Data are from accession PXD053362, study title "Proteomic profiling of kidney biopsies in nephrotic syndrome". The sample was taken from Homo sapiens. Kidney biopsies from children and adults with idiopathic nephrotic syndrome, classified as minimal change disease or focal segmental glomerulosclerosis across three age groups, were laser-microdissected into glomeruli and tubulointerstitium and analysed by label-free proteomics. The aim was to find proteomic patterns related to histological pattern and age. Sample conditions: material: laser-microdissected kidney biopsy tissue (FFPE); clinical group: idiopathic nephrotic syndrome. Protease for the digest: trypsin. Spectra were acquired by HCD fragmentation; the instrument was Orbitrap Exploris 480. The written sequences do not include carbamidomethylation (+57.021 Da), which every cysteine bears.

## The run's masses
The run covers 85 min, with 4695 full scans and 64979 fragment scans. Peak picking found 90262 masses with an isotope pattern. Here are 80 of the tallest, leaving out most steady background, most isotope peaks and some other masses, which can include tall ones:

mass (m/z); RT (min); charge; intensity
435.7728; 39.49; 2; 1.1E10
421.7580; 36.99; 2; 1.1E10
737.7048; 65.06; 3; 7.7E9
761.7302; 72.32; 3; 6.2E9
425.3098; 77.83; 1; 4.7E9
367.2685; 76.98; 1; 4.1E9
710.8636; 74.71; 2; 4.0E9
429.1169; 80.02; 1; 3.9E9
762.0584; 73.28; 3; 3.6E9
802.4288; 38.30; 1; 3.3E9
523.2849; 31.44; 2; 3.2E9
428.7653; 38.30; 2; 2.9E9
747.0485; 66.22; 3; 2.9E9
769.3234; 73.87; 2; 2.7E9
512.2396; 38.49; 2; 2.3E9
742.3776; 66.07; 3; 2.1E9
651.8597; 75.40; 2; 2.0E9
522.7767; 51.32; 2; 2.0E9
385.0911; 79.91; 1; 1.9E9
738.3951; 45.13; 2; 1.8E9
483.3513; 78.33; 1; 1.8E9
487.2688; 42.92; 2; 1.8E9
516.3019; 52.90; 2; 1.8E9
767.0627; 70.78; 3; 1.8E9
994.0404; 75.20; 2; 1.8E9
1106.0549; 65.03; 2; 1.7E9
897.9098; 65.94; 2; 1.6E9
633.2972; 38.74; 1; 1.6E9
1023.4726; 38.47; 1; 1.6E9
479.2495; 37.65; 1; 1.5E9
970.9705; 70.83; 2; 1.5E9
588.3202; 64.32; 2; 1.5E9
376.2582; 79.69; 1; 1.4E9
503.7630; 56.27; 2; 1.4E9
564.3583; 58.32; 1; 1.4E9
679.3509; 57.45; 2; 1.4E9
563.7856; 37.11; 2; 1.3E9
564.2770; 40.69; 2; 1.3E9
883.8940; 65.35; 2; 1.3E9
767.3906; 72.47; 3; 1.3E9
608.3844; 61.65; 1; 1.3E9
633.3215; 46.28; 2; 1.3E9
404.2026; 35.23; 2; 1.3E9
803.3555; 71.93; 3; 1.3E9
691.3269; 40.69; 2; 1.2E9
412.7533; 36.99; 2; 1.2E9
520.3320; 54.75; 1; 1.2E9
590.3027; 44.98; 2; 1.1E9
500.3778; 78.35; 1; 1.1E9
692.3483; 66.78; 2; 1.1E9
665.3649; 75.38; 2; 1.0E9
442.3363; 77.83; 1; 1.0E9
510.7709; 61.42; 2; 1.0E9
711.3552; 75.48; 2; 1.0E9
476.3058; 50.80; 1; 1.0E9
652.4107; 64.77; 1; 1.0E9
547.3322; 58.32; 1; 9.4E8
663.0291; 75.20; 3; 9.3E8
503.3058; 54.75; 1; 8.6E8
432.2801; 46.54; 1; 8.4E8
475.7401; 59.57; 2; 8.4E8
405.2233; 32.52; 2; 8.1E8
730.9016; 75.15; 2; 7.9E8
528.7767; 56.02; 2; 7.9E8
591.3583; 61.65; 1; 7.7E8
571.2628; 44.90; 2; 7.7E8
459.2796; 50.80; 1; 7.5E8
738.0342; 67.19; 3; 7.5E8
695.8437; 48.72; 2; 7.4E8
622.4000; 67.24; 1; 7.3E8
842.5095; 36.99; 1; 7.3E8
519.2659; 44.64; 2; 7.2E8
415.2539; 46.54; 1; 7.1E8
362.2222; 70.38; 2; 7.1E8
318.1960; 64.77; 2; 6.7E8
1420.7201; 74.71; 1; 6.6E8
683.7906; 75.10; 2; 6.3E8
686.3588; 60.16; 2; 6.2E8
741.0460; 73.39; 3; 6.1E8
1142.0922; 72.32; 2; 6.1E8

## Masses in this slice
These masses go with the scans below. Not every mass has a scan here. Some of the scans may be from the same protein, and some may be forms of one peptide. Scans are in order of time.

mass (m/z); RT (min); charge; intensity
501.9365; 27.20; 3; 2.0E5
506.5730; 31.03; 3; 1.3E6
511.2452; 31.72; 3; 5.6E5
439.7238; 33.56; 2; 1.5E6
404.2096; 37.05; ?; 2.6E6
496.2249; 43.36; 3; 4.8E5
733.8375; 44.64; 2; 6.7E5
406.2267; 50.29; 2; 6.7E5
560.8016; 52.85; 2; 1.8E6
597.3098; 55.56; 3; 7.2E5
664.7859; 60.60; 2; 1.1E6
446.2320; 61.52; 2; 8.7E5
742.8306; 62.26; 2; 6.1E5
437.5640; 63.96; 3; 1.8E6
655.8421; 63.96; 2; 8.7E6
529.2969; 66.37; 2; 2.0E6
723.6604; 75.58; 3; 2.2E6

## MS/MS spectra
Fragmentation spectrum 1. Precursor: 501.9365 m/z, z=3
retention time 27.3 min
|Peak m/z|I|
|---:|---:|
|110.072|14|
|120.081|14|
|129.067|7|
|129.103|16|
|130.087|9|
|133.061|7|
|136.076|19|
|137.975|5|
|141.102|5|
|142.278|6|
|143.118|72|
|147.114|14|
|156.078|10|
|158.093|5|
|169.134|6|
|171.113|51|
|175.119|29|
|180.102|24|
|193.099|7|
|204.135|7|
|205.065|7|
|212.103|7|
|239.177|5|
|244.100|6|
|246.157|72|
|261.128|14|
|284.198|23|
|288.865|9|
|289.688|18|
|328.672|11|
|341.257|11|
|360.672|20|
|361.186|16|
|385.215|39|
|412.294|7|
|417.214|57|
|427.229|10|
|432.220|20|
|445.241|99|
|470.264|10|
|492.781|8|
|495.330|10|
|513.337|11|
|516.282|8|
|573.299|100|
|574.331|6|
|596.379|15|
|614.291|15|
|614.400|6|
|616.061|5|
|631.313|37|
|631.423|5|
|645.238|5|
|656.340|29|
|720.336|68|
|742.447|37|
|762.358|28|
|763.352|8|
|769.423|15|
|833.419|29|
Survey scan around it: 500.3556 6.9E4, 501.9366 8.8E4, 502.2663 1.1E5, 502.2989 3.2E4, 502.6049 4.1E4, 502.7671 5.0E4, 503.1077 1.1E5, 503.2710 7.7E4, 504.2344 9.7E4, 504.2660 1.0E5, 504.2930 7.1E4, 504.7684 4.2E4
Matched peaks: 158.093 [y1-NH3], 175.119 [y1], 246.157 [y2], 341.257 [b3], 361.186 [y3], 412.294 [b4], 432.220 [y4], 495.330 [b5-H2O], 513.337 [b5], 596.379 [b6-H2O], 614.291 [y6-NH3], 631.313 [y6], 656.340 [b13-H2O(2+)], 742.447 [b7], 762.358 [y7]
Proposed peptides: {"K[Methyl]VVATTQMQAADAR": "90%"}
Protein: Aminopeptidase N (ANPEP, P15144)

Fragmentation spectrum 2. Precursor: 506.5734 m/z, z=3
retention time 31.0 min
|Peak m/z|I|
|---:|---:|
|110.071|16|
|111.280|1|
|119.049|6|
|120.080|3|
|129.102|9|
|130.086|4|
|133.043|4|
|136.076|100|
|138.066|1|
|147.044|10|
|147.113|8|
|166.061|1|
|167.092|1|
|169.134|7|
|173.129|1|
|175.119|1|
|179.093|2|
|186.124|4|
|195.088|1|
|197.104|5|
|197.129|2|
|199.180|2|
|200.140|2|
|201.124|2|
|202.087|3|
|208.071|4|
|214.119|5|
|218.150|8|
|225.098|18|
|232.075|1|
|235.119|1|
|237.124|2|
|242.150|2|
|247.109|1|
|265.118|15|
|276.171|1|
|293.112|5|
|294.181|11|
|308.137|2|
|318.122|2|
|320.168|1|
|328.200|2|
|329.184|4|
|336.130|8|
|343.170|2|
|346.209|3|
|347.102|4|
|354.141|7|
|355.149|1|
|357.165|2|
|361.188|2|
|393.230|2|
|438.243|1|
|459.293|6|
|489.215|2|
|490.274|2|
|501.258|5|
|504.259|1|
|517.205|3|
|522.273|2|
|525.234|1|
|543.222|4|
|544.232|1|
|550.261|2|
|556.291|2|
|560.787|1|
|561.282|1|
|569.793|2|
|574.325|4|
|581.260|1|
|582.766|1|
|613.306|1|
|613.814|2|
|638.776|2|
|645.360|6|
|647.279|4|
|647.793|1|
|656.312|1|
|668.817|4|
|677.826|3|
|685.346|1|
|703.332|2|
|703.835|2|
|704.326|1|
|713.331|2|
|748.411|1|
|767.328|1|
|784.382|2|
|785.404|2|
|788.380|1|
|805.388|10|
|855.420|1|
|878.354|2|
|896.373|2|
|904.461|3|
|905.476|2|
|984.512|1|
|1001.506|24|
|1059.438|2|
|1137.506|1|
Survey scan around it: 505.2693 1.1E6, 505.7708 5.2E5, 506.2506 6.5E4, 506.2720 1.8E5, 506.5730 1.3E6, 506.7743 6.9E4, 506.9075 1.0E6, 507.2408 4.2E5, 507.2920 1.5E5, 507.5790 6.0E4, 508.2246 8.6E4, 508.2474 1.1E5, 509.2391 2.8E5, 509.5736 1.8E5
Matched peaks: 110.071 [immonium H], 129.102 [y1-H2O], 130.086 [y1-NH3], 133.043 [immonium C(cam)], 136.076 [immonium Y], 147.113 [y1], 169.134 [int. PV-CO], 197.104 [int. SH-CO], 197.129 [int. PV], 200.140 [y2-H2O], 201.124 [y2-NH3], 218.150 [y2], 225.098 [int. SH], 232.075 [int. CA], 235.119 [int. HP], 242.150 [int. LQ], 265.118 [a2], 293.112 [b2], 328.200 [y3-H2O], 329.184 [y3-NH3], 336.130 [int. ESH-H2O], 346.209 [y3], 347.102 [int. CAD], 354.141 [int. ESH], 357.165 [b6(2+)], 459.293 [y4], 501.258 [y9(2+)], 517.205 [b4], 543.222 [int. PVCAD], 560.787 [y10-H2O(2+)], 561.282 [y10-NH3(2+)], 569.793 [y10(2+)], 574.325 [y5], 613.306 [y11(2+)], 613.814 [y11(2+) M+1], 645.360 [y6], 656.312 [int. PVCADL], 668.817 [y12-H2O(2+)], 677.826 [y12(2+)], 713.331 [b6], 805.388 [y7], 904.461 [y8], 1001.506 [y9], 1059.438 [b9]
Proposed peptides: {"YESHPVCADLQAK": "99%"}
Protein: MICOS complex subunit MIC19 (CHCHD3, Q9NX63)

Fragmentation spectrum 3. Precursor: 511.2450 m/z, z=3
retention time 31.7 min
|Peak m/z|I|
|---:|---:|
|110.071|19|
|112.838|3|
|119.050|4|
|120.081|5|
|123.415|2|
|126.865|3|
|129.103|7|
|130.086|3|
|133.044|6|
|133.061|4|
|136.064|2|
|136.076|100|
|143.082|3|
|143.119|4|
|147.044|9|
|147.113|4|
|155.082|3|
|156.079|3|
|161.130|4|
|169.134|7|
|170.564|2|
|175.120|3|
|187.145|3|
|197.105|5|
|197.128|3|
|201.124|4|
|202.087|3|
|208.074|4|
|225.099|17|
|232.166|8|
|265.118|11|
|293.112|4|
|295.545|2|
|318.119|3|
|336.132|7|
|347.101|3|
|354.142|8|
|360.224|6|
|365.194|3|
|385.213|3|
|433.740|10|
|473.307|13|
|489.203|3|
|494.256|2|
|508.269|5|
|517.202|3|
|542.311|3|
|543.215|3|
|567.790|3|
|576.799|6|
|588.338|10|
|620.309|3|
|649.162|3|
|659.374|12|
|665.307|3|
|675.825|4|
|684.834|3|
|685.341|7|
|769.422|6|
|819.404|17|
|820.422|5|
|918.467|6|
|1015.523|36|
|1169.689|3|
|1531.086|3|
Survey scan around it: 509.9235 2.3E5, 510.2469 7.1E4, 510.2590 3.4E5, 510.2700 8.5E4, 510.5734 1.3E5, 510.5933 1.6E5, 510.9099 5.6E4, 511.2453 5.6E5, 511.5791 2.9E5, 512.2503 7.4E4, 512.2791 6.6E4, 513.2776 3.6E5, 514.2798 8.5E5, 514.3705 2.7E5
Matched peaks: none made
Proposed peptides: not identified

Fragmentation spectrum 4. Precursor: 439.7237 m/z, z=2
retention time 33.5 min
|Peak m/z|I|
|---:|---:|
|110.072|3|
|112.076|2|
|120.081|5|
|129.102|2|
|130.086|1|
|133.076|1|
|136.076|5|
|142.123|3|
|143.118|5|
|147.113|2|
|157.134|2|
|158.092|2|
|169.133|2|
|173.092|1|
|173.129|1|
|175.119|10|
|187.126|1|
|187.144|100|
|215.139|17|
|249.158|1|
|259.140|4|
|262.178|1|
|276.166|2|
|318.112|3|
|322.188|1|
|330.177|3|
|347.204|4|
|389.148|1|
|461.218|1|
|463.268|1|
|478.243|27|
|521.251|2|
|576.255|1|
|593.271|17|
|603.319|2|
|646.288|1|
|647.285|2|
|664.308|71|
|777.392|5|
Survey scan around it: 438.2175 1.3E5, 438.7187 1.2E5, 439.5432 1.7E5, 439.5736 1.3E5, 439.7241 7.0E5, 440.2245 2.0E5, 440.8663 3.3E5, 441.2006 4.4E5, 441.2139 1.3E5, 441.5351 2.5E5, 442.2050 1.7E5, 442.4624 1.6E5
Matched peaks: 158.092 [y1-NH3], 173.092 [int. AT], 175.119 [y1], 187.144 [a2], 215.139 [b2], 259.140 [y2-NH3], 276.166 [y2], 318.112 [int. ADM], 330.177 [y3-NH3], 347.204 [y3], 389.148 [int. ADMA], 461.218 [y4-NH3], 478.243 [y4], 593.271 [y5], 647.285 [y6-NH3], 664.308 [y6], 777.392 [y7]
Proposed peptides: {"TLADMATR": "99%"}
Protein: Isobutyryl-CoA dehydrogenase, mitochondrial (ACAD8, Q9UKU7)

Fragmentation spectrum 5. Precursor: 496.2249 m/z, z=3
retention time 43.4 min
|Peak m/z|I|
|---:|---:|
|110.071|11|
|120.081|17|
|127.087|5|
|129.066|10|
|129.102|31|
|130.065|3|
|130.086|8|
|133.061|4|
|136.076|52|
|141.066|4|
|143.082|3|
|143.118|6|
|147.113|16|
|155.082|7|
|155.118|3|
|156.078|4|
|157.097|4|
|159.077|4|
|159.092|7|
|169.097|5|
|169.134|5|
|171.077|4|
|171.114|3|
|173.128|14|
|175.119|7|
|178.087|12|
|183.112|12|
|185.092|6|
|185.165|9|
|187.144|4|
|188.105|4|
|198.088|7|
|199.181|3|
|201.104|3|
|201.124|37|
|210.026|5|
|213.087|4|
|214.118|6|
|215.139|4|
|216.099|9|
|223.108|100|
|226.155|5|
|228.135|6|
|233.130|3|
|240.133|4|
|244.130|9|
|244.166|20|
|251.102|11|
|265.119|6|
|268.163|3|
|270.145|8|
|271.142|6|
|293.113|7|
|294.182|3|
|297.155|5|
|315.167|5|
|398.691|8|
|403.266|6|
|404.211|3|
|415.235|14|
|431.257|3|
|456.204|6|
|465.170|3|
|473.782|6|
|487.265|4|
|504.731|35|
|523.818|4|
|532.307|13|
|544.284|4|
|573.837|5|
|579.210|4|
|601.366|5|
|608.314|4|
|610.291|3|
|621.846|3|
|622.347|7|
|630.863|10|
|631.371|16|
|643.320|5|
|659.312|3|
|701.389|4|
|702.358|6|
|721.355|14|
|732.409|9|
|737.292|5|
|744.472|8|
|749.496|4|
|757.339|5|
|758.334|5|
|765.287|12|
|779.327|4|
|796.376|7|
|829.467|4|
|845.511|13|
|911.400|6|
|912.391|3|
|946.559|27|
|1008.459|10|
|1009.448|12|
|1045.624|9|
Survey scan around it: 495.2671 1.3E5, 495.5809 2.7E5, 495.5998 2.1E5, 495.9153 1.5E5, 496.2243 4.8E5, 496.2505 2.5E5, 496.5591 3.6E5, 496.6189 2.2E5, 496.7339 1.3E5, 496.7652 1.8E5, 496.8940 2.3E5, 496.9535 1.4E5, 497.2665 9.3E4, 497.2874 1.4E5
Matched peaks: 110.071 [immonium H], 129.102 [y1-H2O], 130.086 [y1-NH3], 136.076 [immonium Y], 147.113 [y1], 159.092 [immonium W], 223.108 [a2], 226.155 [y2-H2O], 244.166 [y2], 251.102 [b2], 398.691 [y6(2+)], 456.204 [y7(2+)], 465.170 [int. PDHD], 504.731 [y8(2+)], 544.284 [y4], 659.312 [y5], 796.376 [y6], 911.400 [y7], 1008.459 [y8]
Proposed peptides: {"SYEVPDHDNWPK": "99%"}
Protein: Peroxisomal trans-2-enoyl-CoA reductase (PECR, Q9BY49)

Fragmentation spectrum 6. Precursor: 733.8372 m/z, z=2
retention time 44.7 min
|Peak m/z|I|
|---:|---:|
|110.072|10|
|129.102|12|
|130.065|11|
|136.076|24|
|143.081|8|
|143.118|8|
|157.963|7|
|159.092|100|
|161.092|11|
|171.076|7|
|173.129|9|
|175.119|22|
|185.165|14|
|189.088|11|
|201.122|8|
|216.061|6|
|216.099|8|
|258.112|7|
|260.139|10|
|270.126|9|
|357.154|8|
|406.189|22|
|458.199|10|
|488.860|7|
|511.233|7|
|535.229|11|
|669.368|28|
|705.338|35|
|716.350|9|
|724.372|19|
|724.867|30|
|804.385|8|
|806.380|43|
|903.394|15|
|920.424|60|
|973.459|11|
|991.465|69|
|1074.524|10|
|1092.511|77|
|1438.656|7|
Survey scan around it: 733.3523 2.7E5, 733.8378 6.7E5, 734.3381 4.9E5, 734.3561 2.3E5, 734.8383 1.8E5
Matched peaks: 159.092 [immonium W], 161.092 [a2], 171.076 [b2-H2O], 175.119 [y1], 189.088 [b2], 216.099 [int. NT], 357.154 [b3-H2O], 406.189 [y3], 458.199 [b4-H2O], 535.229 [y4], 705.338 [y6], 806.380 [y7], 903.394 [y8-NH3], 920.424 [y8], 973.459 [y9-H2O], 991.465 [y9], 1092.511 [y10]
Proposed peptides: {"TSWTANTGIEACR": "99%"}
Protein: Peroxisomal acyl-coenzyme A oxidase 1 (ACOX1, Q15067)

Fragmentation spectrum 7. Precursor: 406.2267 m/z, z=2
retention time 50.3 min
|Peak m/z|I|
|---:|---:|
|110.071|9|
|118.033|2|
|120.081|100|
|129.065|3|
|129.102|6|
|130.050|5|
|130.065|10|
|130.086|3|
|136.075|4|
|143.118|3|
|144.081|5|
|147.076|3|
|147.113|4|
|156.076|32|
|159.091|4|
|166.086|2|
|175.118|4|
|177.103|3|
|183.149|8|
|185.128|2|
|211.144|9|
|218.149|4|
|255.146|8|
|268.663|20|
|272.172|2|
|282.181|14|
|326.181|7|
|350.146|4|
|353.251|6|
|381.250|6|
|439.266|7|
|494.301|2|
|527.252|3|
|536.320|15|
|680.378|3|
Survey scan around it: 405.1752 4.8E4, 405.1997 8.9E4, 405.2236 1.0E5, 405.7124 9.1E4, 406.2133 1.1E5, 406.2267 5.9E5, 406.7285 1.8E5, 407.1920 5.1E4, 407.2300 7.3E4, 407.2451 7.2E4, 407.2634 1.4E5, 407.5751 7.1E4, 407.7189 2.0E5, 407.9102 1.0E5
Matched peaks: 110.071 [immonium H], 120.081 [immonium F], 129.065 [b2], 156.076 [y1], 183.149 [int. PL-CO], 185.128 [int. LA], 211.144 [int. PL], 255.146 [y2], 268.663 [y5(2+)], 282.181 [int. PLA], 326.181 [y3], 381.250 [int. PLAV], 439.266 [y4], 536.320 [y5]
Proposed peptides: {"AGFPLAVH": "99%"}
Protein: Peroxisomal trans-2-enoyl-CoA reductase (PECR, Q9BY49)

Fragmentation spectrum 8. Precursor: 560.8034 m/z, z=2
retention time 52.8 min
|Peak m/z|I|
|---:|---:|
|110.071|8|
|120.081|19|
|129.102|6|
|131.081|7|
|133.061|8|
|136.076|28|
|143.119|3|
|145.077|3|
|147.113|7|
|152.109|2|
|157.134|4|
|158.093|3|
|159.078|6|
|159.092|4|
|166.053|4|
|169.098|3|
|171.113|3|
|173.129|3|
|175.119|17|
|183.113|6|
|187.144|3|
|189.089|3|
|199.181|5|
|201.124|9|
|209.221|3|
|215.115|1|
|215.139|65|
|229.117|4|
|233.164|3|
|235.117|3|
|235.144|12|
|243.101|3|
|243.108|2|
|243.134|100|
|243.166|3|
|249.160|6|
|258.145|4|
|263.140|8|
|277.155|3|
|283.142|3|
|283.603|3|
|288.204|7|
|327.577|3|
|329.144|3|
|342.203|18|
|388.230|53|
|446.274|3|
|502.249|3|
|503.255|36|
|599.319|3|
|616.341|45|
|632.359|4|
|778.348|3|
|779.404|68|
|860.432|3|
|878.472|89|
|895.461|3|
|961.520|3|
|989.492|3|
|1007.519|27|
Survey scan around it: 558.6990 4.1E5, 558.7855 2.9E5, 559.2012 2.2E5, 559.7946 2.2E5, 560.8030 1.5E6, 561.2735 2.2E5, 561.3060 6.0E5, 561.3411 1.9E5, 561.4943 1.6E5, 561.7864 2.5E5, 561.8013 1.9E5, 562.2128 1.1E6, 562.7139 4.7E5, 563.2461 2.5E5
Matched peaks: 136.076 [immonium Y], 158.093 [y1-NH3], 175.119 [y1], 201.124 [int. EV-CO], 215.139 [a2], 229.117 [int. EV], 235.144 [int. VY-CO], 243.134 [b2], 249.160 [int. YL-CO], 263.140 [int. VY], 277.155 [int. YL], 329.144 [int. DGGV], 342.203 [b3], 388.230 [y4], 503.255 [y5], 599.319 [y6-NH3], 616.341 [y6], 779.404 [y7], 878.472 [y8], 1007.519 [y9]
Proposed peptides: {"IEVYLDGGVR": "99%"}
Protein: 2-Hydroxyacid oxidase 2 (HAO2, Q9NYQ3)

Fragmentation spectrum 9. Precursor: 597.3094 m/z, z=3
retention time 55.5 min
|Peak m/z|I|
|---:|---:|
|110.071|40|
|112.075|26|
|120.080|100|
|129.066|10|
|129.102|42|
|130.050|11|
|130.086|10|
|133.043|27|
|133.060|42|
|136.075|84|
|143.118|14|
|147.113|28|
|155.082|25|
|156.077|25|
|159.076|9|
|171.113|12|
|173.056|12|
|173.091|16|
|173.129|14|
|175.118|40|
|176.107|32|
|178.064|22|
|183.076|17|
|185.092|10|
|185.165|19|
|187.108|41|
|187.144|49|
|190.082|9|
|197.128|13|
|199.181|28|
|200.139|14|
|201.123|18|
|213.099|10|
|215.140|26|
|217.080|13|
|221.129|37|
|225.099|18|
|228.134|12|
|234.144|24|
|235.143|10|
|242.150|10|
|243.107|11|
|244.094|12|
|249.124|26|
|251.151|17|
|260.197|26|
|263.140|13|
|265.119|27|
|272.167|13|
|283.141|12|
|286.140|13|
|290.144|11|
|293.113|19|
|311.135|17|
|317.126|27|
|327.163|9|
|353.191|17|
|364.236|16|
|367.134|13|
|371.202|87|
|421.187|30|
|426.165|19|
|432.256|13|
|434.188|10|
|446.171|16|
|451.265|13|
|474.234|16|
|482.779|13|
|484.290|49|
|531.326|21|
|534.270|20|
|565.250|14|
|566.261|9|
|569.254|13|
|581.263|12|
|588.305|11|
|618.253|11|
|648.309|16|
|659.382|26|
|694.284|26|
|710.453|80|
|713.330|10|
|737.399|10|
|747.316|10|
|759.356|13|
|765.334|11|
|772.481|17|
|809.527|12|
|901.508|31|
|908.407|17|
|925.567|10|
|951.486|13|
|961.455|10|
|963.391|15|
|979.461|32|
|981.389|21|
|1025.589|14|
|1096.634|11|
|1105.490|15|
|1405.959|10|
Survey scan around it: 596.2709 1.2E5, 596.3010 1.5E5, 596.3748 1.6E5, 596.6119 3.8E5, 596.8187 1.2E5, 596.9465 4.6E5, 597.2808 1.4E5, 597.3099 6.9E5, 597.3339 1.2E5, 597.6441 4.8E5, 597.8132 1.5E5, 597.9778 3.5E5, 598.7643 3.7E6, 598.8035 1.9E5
Matched peaks: 110.071 [immonium H], 120.080 [immonium F], 129.102 [y1-H2O], 130.086 [y1-NH3], 133.043 [immonium C(cam)], 147.113 [y1], 221.129 [a2], 234.144 [y2], 249.124 [b2], 353.191 [y3-H2O], 364.236 [int. IIH], 371.202 [y3], 446.171 [int. CK[Formyl]E], 451.265 [int. IIHS], 484.290 [y4], 565.250 [b4], 694.284 [b5], 710.453 [y6], 747.316 [b6-H2O], 765.334 [b6], 809.527 [y7], 963.391 [b8-H2O], 981.389 [b8], 1025.589 [y9], 1096.634 [y10]
Proposed peptides: {"FTCK[Formyl]EATDVIIIHSK": "35%", "[Formyl]-FTCKEATDVIIIHSK": "35%"}
The site of the modification is ambiguous.
Protein: Aminopeptidase N (ANPEP, P15144), if the peptide is right

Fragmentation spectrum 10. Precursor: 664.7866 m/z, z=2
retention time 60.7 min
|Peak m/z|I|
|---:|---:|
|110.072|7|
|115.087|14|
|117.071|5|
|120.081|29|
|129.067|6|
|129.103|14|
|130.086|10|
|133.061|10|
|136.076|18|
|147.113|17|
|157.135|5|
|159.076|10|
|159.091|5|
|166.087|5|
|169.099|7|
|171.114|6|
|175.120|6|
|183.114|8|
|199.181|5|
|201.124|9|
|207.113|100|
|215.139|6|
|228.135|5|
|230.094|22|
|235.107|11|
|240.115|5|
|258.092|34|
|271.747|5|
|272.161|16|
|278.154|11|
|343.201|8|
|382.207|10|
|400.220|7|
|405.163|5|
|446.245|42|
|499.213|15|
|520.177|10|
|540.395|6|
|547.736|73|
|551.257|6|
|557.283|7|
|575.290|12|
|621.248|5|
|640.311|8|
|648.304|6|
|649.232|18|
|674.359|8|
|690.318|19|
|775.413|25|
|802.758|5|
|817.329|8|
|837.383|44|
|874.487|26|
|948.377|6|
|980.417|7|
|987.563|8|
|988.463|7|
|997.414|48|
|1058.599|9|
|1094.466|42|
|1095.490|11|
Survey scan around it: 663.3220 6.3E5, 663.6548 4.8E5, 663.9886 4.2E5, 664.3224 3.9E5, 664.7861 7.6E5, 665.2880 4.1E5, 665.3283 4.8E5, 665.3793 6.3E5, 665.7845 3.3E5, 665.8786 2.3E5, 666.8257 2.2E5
Matched peaks: 120.081 [immonium F], 129.103 [y1-H2O], 130.086 [y1-NH3], 147.113 [y1], 169.099 [int. PA], 207.113 [a2], 230.094 [int. PC-CO], 235.107 [b2], 258.092 [int. PC], 278.154 [y2], 405.163 [int. FPC], 446.245 [y4], 499.213 [y8(2+)], 547.736 [y9(2+)], 557.283 [y5-H2O], 575.290 [y5], 621.248 [b5-H2O], 649.232 [int. PCFDE], 690.318 [y6], 837.383 [y7], 997.414 [y8], 1094.466 [y9]
Proposed peptides: {"SFPCFDEPAMK": "99%"}
Protein: Aminopeptidase N (ANPEP, P15144)
Probably mixed in: SALALVTGAGSGIGR (2+, m/z 665.38): 159.076 [b2], 175.120 [y1], 272.161 [b3], 343.201 [b4], 674.359 [y8], 775.413 [y9], 987.563 [y11], 1058.599 [y12]

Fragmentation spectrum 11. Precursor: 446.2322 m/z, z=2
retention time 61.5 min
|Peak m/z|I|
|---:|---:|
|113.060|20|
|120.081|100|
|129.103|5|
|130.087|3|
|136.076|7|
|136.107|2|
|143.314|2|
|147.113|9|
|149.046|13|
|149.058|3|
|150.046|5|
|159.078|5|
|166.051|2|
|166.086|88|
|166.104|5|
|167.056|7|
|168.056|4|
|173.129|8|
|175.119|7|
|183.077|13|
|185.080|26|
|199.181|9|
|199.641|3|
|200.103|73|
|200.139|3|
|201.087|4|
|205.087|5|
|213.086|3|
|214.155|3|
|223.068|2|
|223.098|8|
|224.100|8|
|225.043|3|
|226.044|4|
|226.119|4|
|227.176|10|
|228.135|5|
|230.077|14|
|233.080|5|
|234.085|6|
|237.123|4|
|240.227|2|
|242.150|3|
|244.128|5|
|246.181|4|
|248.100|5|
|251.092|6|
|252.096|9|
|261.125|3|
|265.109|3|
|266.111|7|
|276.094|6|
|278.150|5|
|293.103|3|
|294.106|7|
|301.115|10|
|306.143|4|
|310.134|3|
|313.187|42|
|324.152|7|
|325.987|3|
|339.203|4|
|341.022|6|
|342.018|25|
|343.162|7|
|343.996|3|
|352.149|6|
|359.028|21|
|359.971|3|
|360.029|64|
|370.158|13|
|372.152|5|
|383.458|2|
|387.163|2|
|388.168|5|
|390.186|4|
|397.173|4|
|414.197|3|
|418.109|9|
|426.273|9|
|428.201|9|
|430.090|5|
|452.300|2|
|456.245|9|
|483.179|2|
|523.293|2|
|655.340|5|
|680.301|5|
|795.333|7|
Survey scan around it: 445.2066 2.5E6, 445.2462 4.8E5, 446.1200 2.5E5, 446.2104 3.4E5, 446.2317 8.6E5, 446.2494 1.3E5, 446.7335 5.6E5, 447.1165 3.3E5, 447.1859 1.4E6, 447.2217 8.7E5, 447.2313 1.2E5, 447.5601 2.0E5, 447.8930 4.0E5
Matched peaks: 120.081 [immonium F], 166.086 [y1], 183.077 [b2-NH3], 200.103 [b2], 237.123 [y2], 301.115 [int. NDA], 313.187 [b3], 343.162 [int. IND], 352.149 [y3], 414.197 [int. INDA], 426.273 [b4], 456.245 [int. IIND], 523.293 [b5-NH3], 655.340 [b6]
Proposed peptides: {"AQIINDAF": "98%"}
Protein: Aminopeptidase N (ANPEP, P15144)

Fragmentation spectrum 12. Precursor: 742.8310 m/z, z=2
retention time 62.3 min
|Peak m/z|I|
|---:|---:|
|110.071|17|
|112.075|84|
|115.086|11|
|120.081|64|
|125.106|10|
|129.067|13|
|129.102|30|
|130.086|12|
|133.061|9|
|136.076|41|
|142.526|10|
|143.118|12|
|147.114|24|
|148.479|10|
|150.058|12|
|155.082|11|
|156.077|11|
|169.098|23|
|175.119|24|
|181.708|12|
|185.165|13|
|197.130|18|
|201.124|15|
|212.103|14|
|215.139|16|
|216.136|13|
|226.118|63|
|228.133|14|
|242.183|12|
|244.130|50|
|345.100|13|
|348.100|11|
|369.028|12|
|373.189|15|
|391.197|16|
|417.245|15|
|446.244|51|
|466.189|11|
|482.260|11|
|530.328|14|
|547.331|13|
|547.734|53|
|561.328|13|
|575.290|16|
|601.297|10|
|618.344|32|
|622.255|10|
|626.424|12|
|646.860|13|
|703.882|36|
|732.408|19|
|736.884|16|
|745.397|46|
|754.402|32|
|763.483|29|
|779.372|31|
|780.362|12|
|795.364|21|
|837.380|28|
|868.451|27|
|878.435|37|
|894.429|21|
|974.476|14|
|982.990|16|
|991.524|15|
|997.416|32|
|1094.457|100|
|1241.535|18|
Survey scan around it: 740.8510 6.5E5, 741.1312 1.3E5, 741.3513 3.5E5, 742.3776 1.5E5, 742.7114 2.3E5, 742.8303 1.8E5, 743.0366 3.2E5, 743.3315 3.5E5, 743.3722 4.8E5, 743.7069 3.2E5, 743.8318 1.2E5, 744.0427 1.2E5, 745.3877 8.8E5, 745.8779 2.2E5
Compared with scan 10, the neutral mass is about 156.09 Da heavier. The peaks in common include scan 10's y1, y4, y5, y7, y8, y9 and y9(2+). Shifted by that mass: scan 10's b2 to 391.197 (b3 here).
Matched peaks: 120.081 [immonium F], 129.102 [a1], 130.086 [y1-NH3], 147.114 [y1], 216.136 [a2], 226.118 [b2-H2O], 244.130 [b2], 373.189 [b3-H2O], 391.197 [b3], 446.244 [y4], 547.734 [y9(2+)], 575.290 [y5], 795.364 [b6], 837.380 [y7], 997.416 [y8], 1094.457 [y9], 1241.535 [y10]
Proposed peptides: {"K[Formyl]SFPCFDEPAMK": "90%"}
Protein: Aminopeptidase N (ANPEP, P15144)

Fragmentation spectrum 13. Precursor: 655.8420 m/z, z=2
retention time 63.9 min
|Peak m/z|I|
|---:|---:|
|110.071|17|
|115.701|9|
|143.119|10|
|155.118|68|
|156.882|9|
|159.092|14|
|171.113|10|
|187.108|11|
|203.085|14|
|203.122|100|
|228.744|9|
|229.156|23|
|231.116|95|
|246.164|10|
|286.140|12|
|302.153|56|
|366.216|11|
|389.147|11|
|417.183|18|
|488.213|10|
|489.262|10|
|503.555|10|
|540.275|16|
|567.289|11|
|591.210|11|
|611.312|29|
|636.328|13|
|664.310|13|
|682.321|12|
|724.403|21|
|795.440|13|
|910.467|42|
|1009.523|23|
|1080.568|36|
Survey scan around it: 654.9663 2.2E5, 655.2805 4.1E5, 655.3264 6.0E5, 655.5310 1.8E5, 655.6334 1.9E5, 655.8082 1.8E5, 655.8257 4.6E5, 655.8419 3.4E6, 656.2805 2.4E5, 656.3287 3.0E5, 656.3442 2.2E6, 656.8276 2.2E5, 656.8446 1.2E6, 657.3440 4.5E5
Matched peaks: 110.071 [immonium H], 143.119 [int. AV-CO], 171.113 [int. AV], 203.085 [int. MA], 203.122 [a2], 229.156 [y2], 231.116 [b2], 286.140 [int. AVD], 302.153 [b3], 366.216 [y3], 417.183 [int. MAVD], 540.275 [y5], 611.312 [y6], 724.403 [y7], 795.440 [y8], 910.467 [y9], 1009.523 [y10], 1080.568 [y11]
Proposed peptides: {"VMAVDALASSHPL": "99%"}
Protein: Aminopeptidase N (ANPEP, P15144)

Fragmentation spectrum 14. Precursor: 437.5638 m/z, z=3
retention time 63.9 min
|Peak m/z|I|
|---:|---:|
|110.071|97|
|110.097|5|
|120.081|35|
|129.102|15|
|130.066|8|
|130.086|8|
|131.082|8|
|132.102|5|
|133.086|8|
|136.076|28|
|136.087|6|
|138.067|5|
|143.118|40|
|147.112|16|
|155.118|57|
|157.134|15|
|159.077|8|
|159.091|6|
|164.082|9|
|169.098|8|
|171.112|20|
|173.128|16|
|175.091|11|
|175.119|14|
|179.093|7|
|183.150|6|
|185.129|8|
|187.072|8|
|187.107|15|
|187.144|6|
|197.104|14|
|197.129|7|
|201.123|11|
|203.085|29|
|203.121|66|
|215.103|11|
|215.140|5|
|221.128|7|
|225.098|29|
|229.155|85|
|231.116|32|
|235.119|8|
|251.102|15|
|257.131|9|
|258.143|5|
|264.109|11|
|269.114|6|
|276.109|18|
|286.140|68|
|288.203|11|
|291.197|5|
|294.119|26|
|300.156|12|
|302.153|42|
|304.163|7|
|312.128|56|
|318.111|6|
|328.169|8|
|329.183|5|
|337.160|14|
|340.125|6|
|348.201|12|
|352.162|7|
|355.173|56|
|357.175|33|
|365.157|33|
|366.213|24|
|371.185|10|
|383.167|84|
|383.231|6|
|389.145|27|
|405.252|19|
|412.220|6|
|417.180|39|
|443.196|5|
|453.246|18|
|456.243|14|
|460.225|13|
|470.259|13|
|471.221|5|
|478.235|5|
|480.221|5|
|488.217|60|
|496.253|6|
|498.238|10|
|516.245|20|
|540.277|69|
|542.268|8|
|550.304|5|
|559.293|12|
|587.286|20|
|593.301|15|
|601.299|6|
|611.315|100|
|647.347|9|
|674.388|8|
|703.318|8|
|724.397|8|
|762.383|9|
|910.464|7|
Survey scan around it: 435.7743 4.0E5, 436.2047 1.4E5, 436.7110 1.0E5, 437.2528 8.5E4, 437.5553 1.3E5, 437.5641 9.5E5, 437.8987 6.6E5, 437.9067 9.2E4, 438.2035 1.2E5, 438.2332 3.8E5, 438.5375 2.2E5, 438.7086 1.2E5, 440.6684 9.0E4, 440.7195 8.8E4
The same neutral mass as scan 13, at another charge and at about the same time. The peaks in common include that scan's b2, b3, y2, y3, y5, y6, y7 and y9.
Matched peaks: 110.071 [immonium H], 132.102 [y1], 203.121 [a2], 229.155 [y2], 231.116 [b2], 286.140 [int. AVD], 294.119 [int. SSH-H2O], 300.156 [int. DAL], 302.153 [b3], 312.128 [int. SSH], 348.201 [y3-H2O], 357.175 [int. AVDA], 366.213 [y3], 383.167 [int. ASSH], 417.180 [int. MAVD], 453.246 [y4], 498.238 [b5-H2O], 516.245 [b5], 540.277 [y5], 559.293 [a6], 587.286 [b6], 593.301 [y6-H2O], 611.315 [y6], 724.397 [y7], 910.464 [y9]
Proposed peptides: {"VMAVDALASSHPL": "99%"}
Protein: Aminopeptidase N (ANPEP, P15144)

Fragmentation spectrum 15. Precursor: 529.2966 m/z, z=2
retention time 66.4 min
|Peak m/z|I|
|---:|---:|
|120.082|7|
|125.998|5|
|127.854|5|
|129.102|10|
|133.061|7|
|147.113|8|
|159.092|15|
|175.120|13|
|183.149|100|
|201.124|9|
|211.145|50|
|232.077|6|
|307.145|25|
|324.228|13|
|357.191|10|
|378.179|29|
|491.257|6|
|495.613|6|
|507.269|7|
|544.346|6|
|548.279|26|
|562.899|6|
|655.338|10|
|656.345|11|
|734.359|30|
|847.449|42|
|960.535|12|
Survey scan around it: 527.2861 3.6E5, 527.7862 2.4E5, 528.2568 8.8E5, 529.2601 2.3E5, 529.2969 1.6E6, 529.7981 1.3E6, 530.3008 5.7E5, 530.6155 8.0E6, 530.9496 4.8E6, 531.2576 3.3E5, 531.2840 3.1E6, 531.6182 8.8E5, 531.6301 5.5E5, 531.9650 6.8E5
Matched peaks: 129.102 [y1-H2O], 147.113 [y1], 159.092 [immonium W], 183.149 [a2], 211.145 [b2], 232.077 [int. AC], 307.145 [y2], 324.228 [b3], 357.191 [int. LWG], 378.179 [y3], 491.257 [y4], 548.279 [y5], 734.359 [y6], 847.449 [y7], 960.535 [y8]
Proposed peptides: {"PILWGLACK": "99%"}
Protein: 2-Hydroxyacid oxidase 2 (HAO2, Q9NYQ3)

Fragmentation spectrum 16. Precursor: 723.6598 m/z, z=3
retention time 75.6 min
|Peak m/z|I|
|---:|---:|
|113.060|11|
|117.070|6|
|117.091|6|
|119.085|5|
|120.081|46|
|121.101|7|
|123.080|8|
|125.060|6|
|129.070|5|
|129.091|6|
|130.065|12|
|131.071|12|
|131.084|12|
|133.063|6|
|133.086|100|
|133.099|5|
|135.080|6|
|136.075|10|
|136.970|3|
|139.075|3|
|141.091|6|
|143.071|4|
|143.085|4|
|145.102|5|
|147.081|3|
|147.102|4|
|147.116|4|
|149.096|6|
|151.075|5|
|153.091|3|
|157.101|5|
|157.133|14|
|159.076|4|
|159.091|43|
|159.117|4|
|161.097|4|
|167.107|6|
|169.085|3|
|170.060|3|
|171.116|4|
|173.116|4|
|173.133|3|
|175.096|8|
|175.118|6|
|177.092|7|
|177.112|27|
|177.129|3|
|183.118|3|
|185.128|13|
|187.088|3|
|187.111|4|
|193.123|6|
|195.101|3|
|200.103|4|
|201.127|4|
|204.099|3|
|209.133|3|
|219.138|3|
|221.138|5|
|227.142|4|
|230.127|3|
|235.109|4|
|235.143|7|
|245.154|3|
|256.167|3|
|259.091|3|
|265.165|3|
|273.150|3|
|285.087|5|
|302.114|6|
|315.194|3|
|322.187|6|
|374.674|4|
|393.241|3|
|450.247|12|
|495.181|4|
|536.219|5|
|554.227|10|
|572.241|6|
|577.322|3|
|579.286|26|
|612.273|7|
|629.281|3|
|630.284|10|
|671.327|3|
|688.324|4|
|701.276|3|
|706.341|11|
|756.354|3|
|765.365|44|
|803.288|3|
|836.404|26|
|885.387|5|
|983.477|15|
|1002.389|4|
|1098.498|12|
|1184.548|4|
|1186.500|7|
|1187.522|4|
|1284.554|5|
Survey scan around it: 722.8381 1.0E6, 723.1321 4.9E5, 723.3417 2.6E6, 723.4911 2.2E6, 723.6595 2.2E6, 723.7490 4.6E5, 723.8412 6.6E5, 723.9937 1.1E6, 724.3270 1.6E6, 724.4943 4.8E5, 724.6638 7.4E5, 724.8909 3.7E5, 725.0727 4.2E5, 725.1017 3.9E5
Matched peaks: 120.081 [immonium F], 157.133 [a2], 159.091 [immonium W], 175.118 [y1], 185.128 [b2], 256.167 [b3], 322.187 [y2], 374.674 [y5-NH3(2+)], 450.247 [y3], 579.286 [y4], 756.354 [b8], 765.365 [y5], 836.404 [y6], 885.387 [b9], 983.477 [y7], 1098.498 [y8], 1186.500 [b11]
Proposed peptides: {"AIAQGGEEEWDFAWEQFR": "99%"}
Protein: Aminopeptidase N (ANPEP, P15144)

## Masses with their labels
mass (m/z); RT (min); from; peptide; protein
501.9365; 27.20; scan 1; K[Methyl]VVATTQMQAADAR; ANPEP
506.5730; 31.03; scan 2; YESHPVCADLQAK; CHCHD3
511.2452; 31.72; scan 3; unassigned; -
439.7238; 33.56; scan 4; TLADMATR; ACAD8
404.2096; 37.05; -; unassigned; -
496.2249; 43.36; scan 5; SYEVPDHDNWPK; PECR
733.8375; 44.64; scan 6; TSWTANTGIEACR; ACOX1
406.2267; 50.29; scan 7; AGFPLAVH; PECR
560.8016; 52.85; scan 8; IEVYLDGGVR; HAO2
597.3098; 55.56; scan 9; FTCK[Formyl]EATDVIIIHSK (only a guess); ANPEP, if the peptide is right
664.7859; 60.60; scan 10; SFPCFDEPAMK; ANPEP
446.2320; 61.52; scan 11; AQIINDAF; ANPEP
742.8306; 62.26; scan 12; K[Formyl]SFPCFDEPAMK; ANPEP
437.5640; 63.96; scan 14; VMAVDALASSHPL; ANPEP
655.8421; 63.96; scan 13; VMAVDALASSHPL; ANPEP
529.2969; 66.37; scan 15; PILWGLACK; HAO2
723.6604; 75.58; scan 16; AIAQGGEEEWDFAWEQFR; ANPEP

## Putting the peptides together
- Scans 1, 10, 11, 12, 13, 14 and 16: 6 peptides of Aminopeptidase N (ANPEP, P15144). These scans cover residues 205-230, 443-455, 659-666 and 800-817 of its 967 residues. Scan 9 may belong here too.
- Scans 5 and 7: 2 peptides of Peroxisomal trans-2-enoyl-CoA reductase (PECR, Q9BY49). These scans cover residues 163-170 and 271-282 of its 303 residues.
- Scans 8 and 15: 2 peptides of 2-Hydroxyacid oxidase 2 (HAO2, Q9NYQ3). These scans cover residues 272-281 and 302-310 of its 351 residues.